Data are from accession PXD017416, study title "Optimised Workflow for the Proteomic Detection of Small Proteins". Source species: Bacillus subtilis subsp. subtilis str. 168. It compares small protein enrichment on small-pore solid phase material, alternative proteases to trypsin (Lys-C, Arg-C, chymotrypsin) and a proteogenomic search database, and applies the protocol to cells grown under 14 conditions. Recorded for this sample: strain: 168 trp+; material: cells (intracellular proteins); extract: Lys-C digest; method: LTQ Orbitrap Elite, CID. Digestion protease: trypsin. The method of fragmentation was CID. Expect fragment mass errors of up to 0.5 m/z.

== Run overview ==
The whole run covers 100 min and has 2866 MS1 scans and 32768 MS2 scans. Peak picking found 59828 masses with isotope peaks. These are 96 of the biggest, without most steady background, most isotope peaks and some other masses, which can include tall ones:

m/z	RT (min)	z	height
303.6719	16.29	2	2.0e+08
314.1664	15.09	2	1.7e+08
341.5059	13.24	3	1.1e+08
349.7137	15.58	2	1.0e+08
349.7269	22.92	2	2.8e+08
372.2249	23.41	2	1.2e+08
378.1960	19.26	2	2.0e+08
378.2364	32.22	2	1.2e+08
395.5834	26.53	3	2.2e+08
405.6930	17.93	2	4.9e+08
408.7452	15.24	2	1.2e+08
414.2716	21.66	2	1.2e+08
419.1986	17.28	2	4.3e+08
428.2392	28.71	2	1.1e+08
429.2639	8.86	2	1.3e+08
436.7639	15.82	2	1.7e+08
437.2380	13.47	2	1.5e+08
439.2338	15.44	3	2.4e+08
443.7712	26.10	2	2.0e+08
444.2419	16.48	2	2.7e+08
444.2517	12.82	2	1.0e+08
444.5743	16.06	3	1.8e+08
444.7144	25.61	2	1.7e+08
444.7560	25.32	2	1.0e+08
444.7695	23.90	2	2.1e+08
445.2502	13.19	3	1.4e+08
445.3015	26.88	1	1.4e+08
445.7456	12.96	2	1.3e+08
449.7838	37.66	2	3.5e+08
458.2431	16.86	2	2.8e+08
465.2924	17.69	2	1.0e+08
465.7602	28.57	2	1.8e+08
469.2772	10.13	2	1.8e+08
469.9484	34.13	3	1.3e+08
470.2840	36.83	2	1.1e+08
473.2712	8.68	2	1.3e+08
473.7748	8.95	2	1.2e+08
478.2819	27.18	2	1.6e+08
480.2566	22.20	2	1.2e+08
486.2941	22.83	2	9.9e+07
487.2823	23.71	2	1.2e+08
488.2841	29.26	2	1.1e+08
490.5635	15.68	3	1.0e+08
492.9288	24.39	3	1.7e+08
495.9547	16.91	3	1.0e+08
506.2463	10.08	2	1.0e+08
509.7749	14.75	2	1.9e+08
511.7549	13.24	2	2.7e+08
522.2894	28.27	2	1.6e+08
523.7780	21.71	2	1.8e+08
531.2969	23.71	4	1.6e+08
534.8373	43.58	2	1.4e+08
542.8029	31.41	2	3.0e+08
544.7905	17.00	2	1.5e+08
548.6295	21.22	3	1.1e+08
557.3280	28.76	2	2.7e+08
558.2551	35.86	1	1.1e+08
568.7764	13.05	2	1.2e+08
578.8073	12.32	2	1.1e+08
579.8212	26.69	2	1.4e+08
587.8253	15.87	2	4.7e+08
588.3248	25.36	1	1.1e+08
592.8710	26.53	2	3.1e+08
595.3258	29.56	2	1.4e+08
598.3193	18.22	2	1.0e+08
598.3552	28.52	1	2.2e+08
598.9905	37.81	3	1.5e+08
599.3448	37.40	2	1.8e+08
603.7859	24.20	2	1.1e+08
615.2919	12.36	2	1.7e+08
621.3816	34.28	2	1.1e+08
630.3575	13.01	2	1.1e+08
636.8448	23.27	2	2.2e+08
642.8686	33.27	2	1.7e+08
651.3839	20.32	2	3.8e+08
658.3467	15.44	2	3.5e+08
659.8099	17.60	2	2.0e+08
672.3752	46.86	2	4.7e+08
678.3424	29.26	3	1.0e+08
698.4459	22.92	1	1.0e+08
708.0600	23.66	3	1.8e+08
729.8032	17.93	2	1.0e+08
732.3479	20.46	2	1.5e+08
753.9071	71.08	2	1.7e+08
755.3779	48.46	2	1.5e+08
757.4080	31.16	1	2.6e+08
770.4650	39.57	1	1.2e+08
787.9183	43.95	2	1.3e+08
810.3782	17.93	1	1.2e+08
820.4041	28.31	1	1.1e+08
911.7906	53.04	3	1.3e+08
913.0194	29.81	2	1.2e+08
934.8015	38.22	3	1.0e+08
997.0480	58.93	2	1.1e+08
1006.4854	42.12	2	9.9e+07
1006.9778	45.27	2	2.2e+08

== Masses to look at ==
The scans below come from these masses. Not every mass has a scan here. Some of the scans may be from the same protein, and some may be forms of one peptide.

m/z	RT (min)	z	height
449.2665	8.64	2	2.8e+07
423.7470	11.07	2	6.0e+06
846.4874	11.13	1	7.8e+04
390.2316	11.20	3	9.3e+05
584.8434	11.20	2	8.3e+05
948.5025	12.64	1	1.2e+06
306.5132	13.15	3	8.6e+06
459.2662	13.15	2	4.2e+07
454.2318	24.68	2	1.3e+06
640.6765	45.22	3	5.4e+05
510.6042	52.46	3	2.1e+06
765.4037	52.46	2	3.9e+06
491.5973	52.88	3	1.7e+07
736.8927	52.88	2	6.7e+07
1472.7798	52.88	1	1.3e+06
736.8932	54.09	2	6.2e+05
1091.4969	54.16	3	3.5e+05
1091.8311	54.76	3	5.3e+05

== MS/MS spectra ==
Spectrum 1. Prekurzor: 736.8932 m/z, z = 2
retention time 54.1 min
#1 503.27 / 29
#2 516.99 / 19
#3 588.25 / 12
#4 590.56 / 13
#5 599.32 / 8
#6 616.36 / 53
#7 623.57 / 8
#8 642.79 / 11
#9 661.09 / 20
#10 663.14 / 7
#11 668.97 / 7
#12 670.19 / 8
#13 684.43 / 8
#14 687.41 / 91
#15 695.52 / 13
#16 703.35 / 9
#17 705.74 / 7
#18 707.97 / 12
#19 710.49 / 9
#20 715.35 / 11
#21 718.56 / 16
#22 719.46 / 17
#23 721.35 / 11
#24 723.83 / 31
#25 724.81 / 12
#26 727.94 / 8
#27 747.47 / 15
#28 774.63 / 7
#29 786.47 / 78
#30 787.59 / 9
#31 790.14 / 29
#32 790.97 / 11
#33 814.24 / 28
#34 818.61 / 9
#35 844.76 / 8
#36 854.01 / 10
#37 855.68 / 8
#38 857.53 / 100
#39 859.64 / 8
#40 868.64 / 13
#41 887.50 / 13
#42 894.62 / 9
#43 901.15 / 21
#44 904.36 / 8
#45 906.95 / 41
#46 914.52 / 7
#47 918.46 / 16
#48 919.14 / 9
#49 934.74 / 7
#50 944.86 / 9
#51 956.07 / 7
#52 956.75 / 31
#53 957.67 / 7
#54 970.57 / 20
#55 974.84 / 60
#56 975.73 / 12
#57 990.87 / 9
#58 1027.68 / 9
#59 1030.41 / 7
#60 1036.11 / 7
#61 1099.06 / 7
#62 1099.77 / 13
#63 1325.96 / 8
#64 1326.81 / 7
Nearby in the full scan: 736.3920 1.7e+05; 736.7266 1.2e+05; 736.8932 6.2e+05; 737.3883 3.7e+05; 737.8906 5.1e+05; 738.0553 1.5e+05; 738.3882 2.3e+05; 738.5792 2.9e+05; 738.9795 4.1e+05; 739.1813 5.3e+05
Leading candidate: GMEQAVAVAIENLK (prob. 99%)
Source protein: Chaperonin GroEL (groEL, P28598)
Fragment assignments:
ion	m/z
y4	503.27
a6	588.25
b6 or y5	616.36
y6 or b7	687.41
prec-H2O++	727.94
y7 or b8	786.47
y8	857.53
y9	956.75
y9 iso1	957.67
b10	970.57
y10	1027.68
b11	1099.77

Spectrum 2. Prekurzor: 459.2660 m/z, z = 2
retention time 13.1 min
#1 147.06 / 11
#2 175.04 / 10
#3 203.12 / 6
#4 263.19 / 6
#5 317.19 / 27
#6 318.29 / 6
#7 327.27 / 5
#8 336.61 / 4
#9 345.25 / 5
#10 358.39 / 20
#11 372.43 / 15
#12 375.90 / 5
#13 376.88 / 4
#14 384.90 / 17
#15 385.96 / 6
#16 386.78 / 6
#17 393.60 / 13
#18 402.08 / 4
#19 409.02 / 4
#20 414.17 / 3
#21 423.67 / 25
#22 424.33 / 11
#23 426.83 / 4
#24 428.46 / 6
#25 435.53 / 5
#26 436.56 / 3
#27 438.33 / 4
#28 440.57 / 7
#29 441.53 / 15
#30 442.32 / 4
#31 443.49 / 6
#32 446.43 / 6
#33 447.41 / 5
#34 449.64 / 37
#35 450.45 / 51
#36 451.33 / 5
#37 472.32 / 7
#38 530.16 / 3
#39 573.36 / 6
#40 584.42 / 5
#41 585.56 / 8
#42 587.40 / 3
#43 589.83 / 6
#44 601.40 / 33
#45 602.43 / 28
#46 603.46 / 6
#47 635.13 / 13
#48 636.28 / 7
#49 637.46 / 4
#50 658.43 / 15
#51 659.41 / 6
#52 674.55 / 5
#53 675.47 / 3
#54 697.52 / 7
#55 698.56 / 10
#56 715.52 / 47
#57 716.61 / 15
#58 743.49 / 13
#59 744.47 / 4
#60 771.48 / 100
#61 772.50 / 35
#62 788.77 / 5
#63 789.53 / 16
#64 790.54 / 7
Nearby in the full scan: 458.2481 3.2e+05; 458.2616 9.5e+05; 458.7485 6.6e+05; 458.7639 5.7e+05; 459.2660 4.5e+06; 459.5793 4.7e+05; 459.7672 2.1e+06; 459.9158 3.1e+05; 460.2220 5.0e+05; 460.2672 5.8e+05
Leading candidate: AMIREGLK (prob. 99%)
Source protein: Chaperonin GroEL (groEL, P28598)
Fragment assignments:
ion	m/z
y1	147.06
a2	175.04
b2	203.12
y3	317.19
y6++	358.39
prec-H2O++	450.45
b4	472.32
a5	573.36
b5	601.40
y5	602.43
y5 iso1	603.46
b6	658.43
b6 iso1	659.41
y6-H2O	697.52
y6-NH3	698.56
y6	715.52
y6 iso1	716.61
a7	743.49
b7	771.48
b7 iso1	772.50

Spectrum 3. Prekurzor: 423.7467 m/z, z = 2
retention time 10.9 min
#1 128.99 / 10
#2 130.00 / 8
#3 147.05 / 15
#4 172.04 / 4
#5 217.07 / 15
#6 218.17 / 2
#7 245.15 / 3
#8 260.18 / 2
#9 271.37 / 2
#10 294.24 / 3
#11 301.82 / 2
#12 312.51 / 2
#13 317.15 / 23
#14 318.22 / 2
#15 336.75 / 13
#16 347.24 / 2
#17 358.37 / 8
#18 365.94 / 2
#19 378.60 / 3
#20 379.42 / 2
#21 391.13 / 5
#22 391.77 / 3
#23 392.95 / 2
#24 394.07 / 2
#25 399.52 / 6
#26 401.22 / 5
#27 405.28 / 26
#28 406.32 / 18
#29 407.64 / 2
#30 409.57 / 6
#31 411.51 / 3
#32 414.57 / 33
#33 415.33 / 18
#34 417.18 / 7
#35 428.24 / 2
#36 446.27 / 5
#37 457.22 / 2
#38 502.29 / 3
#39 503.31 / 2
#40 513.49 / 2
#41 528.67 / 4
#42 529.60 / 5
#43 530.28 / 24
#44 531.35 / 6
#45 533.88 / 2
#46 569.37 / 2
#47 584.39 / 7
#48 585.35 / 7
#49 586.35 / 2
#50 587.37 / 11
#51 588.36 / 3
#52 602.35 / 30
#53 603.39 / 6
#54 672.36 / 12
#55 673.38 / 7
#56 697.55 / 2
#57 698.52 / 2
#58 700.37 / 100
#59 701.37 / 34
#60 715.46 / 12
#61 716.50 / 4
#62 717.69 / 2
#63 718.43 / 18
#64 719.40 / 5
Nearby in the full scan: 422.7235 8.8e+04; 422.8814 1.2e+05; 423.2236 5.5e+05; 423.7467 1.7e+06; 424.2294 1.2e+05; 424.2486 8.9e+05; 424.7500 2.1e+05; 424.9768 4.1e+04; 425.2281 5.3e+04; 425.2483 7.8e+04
Against scan 2, this peptide measures about 71.04 Da lighter. Recurring here: scan 2's y1, y3, y5, y6 and y6++. Shifted by that mass: scan 2's b4 to 401.22 (b3 here), b5 to 530.28 (b4 here), b6 to 587.37 (b5 here), b7 to 700.37 (b6 here).
Leading candidate: MIREGLK (prob. 99%)
Source protein: Chaperonin GroEL (groEL, P28598)
Fragment assignments:
ion	m/z
y1	147.05
a2	217.07
b2	245.15
y2	260.18
y3	317.15
y6++	358.37
b3	401.22
prec-H2O++	414.57
y4	446.27
a4	502.29
b4	530.28
b4 iso1	531.35
y5-H2O	584.39
y5-NH3	585.35
y5-NH3 iso1	586.35
b5	587.37
b5 iso1	588.36
y5	602.35
y5 iso1	603.39
a6	672.36
b6	700.37
b6 iso1	701.37
y6	715.46
y6 iso1	716.50

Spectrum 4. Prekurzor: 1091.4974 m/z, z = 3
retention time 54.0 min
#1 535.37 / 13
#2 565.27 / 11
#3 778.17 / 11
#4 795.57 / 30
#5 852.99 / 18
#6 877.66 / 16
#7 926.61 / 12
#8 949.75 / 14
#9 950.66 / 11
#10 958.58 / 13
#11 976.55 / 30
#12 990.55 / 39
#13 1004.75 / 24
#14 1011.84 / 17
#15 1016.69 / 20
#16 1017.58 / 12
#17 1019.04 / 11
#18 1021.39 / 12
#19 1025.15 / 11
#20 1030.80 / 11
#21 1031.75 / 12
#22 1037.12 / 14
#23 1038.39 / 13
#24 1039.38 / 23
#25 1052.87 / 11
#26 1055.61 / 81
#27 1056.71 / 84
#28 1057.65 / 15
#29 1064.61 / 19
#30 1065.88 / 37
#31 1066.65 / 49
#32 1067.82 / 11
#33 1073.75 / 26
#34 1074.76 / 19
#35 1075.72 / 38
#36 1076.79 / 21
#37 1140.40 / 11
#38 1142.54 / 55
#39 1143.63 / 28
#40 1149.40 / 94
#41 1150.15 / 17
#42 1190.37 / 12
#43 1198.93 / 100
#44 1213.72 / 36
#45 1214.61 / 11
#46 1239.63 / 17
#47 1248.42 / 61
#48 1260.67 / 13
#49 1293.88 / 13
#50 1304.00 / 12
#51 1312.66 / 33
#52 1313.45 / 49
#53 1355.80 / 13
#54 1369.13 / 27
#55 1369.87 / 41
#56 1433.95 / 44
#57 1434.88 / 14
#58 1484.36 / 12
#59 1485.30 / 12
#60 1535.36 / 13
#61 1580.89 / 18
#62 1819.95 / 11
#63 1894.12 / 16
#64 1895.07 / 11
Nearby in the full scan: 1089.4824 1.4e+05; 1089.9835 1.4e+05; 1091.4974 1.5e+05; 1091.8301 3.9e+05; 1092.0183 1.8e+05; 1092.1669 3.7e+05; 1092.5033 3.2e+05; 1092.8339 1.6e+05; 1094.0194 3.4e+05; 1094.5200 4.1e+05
Leading candidate: GFTTELEVVEGMQFDRGYASPYMVTDSDK (prob. 99%)
Source protein: Chaperonin GroEL (groEL, P28598)
Fragment assignments:
ion	m/z
y5	565.27
y7 or y14++	795.57
y15++	852.99
b8	877.66
y16++	926.61
y8	958.58
b9	976.55
y17++	990.55
b18++	1030.80
y9	1055.61
b19++	1065.88
y19-H2O++	1075.72
y10	1142.54
y10 iso1	1143.63
y20++	1149.40
y21++	1198.93
y11	1213.72
y11 iso1	1214.61
y22++	1248.42
b12	1293.88
y23++	1312.66
y24++	1369.13
y25++ or y13	1433.95
y26++	1484.36

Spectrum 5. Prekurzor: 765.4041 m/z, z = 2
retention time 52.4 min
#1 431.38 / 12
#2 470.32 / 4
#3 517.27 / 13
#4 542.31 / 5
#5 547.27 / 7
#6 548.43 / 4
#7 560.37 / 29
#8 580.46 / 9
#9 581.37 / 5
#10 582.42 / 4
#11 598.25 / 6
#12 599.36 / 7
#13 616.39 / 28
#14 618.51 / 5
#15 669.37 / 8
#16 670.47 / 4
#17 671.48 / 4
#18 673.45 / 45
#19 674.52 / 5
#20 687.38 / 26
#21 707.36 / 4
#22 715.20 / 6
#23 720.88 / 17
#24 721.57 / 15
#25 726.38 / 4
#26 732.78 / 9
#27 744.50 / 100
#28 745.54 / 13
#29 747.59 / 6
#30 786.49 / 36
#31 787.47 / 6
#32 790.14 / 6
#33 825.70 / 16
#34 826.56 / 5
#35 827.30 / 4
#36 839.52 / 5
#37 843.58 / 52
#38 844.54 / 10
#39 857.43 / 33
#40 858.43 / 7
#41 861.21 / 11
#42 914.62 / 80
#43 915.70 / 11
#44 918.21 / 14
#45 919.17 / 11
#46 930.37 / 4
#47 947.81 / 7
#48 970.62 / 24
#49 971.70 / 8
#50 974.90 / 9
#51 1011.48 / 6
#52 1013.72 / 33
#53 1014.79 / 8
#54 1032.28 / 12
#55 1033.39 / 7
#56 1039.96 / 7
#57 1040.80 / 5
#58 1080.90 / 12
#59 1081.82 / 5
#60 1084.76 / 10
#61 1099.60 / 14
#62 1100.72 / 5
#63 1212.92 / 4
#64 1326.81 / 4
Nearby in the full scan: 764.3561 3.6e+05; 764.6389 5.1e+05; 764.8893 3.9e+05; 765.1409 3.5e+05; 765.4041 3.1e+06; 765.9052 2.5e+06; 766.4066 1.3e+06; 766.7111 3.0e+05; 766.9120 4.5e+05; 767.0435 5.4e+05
Leading candidate: no peptide assigned

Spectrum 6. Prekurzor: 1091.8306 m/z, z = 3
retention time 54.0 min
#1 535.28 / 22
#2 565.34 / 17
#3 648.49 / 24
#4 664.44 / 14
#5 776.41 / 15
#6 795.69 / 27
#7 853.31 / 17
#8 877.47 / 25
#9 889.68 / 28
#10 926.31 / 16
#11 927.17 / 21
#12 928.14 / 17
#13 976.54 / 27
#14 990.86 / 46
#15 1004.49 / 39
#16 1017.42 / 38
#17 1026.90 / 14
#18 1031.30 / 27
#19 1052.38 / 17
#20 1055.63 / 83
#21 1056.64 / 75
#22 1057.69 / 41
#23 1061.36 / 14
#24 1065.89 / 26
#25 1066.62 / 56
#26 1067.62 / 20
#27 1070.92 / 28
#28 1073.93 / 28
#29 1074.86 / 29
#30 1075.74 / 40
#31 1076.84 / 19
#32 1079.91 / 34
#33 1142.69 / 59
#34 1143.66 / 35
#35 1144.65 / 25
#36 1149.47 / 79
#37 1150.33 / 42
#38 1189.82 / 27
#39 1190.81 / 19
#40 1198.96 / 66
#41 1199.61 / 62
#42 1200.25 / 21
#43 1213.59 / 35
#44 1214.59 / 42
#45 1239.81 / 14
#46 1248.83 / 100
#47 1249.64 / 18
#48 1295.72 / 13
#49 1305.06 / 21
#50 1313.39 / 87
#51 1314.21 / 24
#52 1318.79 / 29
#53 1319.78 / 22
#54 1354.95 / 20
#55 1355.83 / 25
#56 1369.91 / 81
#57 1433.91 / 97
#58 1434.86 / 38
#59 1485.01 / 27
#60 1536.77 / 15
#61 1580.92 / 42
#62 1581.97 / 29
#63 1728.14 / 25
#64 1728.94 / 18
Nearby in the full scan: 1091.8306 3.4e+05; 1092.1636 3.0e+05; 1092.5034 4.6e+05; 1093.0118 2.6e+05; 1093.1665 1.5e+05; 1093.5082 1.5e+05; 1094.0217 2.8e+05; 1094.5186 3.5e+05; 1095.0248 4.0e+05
Against scan 4, the neutral mass is about 1.00 Da heavier. Recurring here: scan 4's y5, y9, y10, y11, y15++, y20++, y21++ and y22++.
Leading candidate: GFTTELEVVEGMQ[+0.9840]FDRGYASPYMVTDSDK (prob. 80%); or something unlisted (prob. 20%)
Source protein: Chaperonin GroEL (groEL, P28598), if the peptide is right
Fragment assignments:
ion	m/z
y5	565.34
y6	664.44
y14++ or y7	795.69
y15++	853.31
b8	877.47
b9	976.54
b18++	1031.30
y9	1055.63
b19++	1066.62
y10	1142.69
y10 iso1	1143.66
y20++	1149.47
y21++	1198.96
y11	1213.59
y22++	1248.83
y23++	1313.39
y24++	1369.91
y13	1433.91
y13 iso1	1434.86
y26++	1485.01

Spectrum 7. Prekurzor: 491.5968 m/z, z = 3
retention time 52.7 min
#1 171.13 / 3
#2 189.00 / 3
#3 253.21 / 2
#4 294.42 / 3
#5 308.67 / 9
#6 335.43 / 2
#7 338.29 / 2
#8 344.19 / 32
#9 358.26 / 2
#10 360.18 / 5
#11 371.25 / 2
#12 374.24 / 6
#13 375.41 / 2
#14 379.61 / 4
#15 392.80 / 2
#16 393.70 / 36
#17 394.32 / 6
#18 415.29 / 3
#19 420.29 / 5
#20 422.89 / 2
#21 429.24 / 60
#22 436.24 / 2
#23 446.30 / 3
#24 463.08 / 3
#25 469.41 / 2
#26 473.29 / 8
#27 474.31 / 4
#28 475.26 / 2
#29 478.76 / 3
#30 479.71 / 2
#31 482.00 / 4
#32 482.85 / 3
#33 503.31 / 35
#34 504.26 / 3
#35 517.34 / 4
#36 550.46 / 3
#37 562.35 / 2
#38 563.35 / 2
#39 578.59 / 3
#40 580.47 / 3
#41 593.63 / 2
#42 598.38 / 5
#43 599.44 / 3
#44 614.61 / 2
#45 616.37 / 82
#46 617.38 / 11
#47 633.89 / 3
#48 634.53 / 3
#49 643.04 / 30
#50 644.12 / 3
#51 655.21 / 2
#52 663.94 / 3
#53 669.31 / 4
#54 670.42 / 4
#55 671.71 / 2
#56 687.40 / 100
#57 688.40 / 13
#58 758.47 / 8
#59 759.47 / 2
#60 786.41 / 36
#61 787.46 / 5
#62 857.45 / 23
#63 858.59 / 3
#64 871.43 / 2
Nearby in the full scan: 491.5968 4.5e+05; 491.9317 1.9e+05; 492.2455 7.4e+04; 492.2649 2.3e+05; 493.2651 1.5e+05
Leading candidate: GMEQAVAVAIENLK (prob. 99%)
Source protein: Chaperonin GroEL (groEL, P28598)
Fragment assignments:
ion	m/z
b2-H2O	171.13
b2	189.00
y5++ or b6++	308.67
b7++	344.19
y3	374.24
y3 iso1	375.41
b8++ or y7++	393.70
y8++ or b9++	429.24
b4	446.30
y9++	478.76
y4	503.31
y4 iso1	504.26
b5	517.34
y11++	578.59
y5	616.37
y5 iso1	617.38
y12++	643.04
b13++	663.94
y6	687.40
y6 iso1	688.40
b8 or y7	786.41
b9 or y8	857.45

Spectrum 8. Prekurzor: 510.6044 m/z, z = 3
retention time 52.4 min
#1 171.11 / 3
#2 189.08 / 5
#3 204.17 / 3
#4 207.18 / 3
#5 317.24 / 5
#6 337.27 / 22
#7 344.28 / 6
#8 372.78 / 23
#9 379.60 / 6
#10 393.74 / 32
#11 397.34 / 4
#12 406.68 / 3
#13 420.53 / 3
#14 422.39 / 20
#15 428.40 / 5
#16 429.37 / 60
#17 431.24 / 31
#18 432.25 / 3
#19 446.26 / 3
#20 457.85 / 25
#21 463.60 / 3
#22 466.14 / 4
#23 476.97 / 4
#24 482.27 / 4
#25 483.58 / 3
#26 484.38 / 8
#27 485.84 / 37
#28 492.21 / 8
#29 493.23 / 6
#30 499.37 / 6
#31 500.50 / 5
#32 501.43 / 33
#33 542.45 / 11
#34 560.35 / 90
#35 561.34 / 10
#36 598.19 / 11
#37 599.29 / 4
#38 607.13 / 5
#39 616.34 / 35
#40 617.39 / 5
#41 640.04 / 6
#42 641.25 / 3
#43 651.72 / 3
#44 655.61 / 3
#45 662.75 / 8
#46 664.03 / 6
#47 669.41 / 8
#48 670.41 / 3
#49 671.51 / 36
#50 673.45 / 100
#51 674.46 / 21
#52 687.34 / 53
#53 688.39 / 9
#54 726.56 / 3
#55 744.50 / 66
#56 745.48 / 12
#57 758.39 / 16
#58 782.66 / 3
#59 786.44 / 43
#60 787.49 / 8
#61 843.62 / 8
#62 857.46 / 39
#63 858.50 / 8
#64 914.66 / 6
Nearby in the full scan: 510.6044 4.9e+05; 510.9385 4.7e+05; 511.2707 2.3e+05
Leading candidate: none found

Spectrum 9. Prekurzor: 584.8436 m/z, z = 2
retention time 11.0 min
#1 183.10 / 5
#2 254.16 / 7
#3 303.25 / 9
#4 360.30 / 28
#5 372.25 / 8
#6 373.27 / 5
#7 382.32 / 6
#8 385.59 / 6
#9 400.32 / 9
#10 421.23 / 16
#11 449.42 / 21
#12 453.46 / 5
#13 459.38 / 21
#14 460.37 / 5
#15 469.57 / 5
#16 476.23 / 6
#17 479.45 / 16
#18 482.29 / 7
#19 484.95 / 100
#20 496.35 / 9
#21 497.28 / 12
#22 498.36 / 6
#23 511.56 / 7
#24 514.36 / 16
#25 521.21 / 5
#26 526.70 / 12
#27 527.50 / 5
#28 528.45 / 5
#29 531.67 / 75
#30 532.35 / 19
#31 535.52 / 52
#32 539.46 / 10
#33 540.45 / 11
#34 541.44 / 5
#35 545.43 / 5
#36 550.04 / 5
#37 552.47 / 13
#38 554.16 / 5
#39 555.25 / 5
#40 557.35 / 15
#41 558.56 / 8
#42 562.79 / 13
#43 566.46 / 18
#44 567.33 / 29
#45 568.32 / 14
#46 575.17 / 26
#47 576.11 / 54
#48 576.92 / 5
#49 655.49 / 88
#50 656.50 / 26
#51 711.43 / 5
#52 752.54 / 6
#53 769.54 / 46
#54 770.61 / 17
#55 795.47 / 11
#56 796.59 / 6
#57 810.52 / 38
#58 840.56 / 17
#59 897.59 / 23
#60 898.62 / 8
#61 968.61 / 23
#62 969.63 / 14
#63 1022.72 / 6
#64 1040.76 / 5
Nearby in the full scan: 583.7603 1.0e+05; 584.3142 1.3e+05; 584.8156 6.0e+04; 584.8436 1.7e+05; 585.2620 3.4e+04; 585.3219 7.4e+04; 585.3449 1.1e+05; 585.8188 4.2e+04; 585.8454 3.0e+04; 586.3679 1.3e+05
Leading candidate: VTAGANPVGVRK (prob. 99%)
Source protein: Chaperonin GroEL (groEL, P28598)
Fragment assignments:
ion	m/z
b2-H2O	183.10
b3-H2O	254.16
y2	303.25
a5	372.25
b5-H2O	382.32
b5	400.32
y9++	449.42
y4	459.38
y4 iso1	460.37
y10++	484.95
b6-H2O	496.35
b6-NH3	497.28
b6	514.36
y11++	535.52
y5-H2O	540.45
prec-H2O++	576.11
y6	655.49
y6 iso1	656.50
y7-NH3	752.54
y7	769.54
y7 iso1	770.61
y8	840.56
y9	897.59
y9 iso1	898.62
y10	968.61
y10 iso1	969.63
b11	1022.72

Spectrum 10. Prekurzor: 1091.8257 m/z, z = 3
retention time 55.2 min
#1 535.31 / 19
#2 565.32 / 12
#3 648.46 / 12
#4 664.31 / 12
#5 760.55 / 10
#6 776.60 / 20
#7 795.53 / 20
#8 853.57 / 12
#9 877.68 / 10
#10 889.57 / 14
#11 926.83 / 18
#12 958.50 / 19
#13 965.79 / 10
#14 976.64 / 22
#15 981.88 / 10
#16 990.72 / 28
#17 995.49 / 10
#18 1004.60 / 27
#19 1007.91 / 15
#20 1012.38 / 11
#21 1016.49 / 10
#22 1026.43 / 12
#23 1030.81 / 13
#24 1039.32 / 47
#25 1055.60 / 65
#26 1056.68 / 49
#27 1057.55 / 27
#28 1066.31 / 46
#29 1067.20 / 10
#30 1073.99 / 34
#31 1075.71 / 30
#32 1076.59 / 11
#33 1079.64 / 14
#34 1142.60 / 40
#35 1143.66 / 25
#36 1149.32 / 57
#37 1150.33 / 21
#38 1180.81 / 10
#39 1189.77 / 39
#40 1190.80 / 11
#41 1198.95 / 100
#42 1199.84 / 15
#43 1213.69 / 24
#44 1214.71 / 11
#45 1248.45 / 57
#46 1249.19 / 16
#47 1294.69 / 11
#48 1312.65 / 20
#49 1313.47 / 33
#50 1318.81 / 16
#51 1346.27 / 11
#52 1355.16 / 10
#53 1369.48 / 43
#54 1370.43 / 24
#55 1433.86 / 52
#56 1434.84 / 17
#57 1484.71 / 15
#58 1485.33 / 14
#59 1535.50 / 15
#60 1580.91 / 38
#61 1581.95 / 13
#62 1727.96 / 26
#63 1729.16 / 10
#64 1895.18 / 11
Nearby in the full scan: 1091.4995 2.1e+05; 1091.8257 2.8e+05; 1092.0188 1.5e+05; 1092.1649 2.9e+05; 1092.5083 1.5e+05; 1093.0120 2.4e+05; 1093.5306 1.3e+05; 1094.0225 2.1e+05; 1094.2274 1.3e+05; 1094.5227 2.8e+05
Against scan 4, the neutral mass is about 0.98 Da heavier. The peaks in common include scan 4's y10, y11, y16++, y20++, y21++, y22++, y24++ and y26++.
Leading candidate: GFTTELEVVEGMQ[+0.9840]FDRGYASPYMVTDSDK (prob. 60%); or something unlisted (prob. 40%)
Source protein: Chaperonin GroEL (groEL, P28598), if the peptide is right
Fragment assignments:
ion	m/z
y5	565.32
y6	664.31
b7-H2O	760.55
b14-H2O++	776.60
y7 or y14++	795.53
b8	877.68
y16++	926.83
y8	958.50
b9	976.64
y9	1055.60
b19++	1066.31
y10	1142.60
y10 iso1	1143.66
y20++	1149.32
y21++	1198.95
y11	1213.69
y11 iso1	1214.71
y22++	1248.45
y23++	1313.47
b24-H2O++	1346.27
b24++	1355.16
y24++	1369.48
y13	1433.86
y13 iso1	1434.84
y26++	1484.71
y27++	1535.50

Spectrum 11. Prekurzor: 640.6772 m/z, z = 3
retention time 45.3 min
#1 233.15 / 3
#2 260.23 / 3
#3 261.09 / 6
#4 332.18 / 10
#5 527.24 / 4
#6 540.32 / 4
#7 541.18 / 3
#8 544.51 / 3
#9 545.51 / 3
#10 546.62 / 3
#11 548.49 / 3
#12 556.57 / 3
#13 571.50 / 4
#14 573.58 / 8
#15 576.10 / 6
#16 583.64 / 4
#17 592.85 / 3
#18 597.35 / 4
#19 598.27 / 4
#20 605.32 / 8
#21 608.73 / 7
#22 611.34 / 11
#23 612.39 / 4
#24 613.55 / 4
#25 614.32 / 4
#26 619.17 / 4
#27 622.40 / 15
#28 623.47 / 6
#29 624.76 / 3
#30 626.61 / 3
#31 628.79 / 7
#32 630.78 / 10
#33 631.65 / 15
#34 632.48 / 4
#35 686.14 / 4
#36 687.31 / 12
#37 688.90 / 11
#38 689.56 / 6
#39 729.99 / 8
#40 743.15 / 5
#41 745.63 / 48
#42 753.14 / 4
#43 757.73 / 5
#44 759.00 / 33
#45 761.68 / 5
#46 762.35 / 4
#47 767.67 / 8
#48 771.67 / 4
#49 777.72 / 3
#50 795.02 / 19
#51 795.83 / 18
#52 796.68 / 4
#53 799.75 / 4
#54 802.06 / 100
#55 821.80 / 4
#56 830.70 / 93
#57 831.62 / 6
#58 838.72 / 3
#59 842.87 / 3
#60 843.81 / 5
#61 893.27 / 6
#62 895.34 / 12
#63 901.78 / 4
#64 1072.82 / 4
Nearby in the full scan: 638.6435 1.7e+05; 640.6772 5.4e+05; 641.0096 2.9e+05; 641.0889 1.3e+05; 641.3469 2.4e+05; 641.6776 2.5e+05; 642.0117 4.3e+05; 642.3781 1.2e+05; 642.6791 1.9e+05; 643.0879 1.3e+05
Leading candidate: MEAVLDNPYILITD[+57.0215]KK (prob. 25%); or MEAVLDNPYILITDK[+57.0215]K (prob. 10%); or something unlisted (prob. 65%)
Source protein: Chaperonin GroEL (groEL, P28598), if the peptide is right
Fragment assignments, taking the likeliest candidate:
ion	m/z
a2	233.15
b2	261.09
b3	332.18
y10-H2O++	622.40
b11++	630.78
y10++	631.65
b12++	687.31
y11++	688.90
y12++	745.63
y13++	795.02
y14++	830.70
y15++	895.34

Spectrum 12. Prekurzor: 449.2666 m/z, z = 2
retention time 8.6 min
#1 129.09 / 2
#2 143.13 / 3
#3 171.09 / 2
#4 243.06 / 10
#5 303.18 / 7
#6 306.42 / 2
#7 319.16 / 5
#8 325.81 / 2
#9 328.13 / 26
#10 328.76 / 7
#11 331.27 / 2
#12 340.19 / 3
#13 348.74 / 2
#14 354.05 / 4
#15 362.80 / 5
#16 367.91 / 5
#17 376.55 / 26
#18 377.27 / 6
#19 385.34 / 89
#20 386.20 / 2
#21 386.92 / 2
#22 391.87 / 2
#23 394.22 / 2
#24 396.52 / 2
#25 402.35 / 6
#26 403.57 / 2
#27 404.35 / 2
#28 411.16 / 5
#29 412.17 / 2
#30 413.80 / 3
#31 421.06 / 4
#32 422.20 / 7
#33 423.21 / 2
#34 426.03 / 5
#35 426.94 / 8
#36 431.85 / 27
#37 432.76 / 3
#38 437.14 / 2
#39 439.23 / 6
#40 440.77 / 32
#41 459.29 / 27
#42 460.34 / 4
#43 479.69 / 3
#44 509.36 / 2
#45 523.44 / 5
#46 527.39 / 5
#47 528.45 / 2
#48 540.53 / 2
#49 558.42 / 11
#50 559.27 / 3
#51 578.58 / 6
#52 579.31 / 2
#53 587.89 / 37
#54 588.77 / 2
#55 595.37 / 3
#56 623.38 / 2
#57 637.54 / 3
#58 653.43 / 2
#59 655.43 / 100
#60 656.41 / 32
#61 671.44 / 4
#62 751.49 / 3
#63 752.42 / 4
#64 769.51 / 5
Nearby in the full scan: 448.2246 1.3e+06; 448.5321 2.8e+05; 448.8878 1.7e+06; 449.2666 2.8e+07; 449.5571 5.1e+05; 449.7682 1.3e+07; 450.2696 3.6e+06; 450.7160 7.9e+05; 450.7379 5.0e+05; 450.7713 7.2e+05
Against scan 9, this peptide measures about 271.15 Da lighter. The peaks in common include that scan's y2, y4, y6 and y7. Shifted by that mass: scan 9's b6 to 243.06 (b3 here).
Leading candidate: GANPVGVRK (prob. 99%)
Source protein: Chaperonin GroEL (groEL, P28598)
Fragment assignments:
ion	m/z
b3	243.06
y2	303.18
y6++	328.13
b4	340.19
y7++	385.34
y3	402.35
b5-NH3	422.20
b5-NH3 iso1	423.21
b5	439.23
y4	459.29
y4 iso1	460.34
y5	558.42
y5 iso1	559.27
b7	595.37
y6	655.43
y6 iso1	656.41
y7-NH3	752.42
y7	769.51

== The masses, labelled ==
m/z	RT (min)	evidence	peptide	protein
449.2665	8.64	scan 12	GANPVGVRK	groEL
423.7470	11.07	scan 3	MIREGLK	groEL
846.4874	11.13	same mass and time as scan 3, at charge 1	MIREGLK	groEL
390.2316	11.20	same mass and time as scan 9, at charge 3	VTAGANPVGVRK	groEL
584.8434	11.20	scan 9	VTAGANPVGVRK	groEL
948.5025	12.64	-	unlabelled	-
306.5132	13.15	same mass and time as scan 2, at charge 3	AMIREGLK	groEL
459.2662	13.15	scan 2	AMIREGLK	groEL
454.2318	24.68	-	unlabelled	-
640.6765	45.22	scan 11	MEAVLDNPYILITD[+57.0215]KK (only a guess)	groEL, if the peptide is right
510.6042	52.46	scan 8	unlabelled	-
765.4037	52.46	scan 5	unlabelled	-
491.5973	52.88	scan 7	GMEQAVAVAIENLK	groEL
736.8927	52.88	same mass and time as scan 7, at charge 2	GMEQAVAVAIENLK	groEL
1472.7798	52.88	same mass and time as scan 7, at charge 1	GMEQAVAVAIENLK	groEL
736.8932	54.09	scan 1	GMEQAVAVAIENLK	groEL
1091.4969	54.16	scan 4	GFTTELEVVEGMQFDRGYASPYMVTDSDK	groEL
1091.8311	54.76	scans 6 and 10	GFTTELEVVEGMQ[+0.9840]FDRGYASPYMVTDSDK (uncertain)	groEL, if the peptide is right

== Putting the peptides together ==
- Scans 1, 2, 3, 4, 7, 9 and 12: 6 peptides of Chaperonin GroEL (groEL, P28598). These scans cover residues 97-104, 106-131 and 180-208 of its 544 residues. Scans 6, 10 and 11 may belong here too.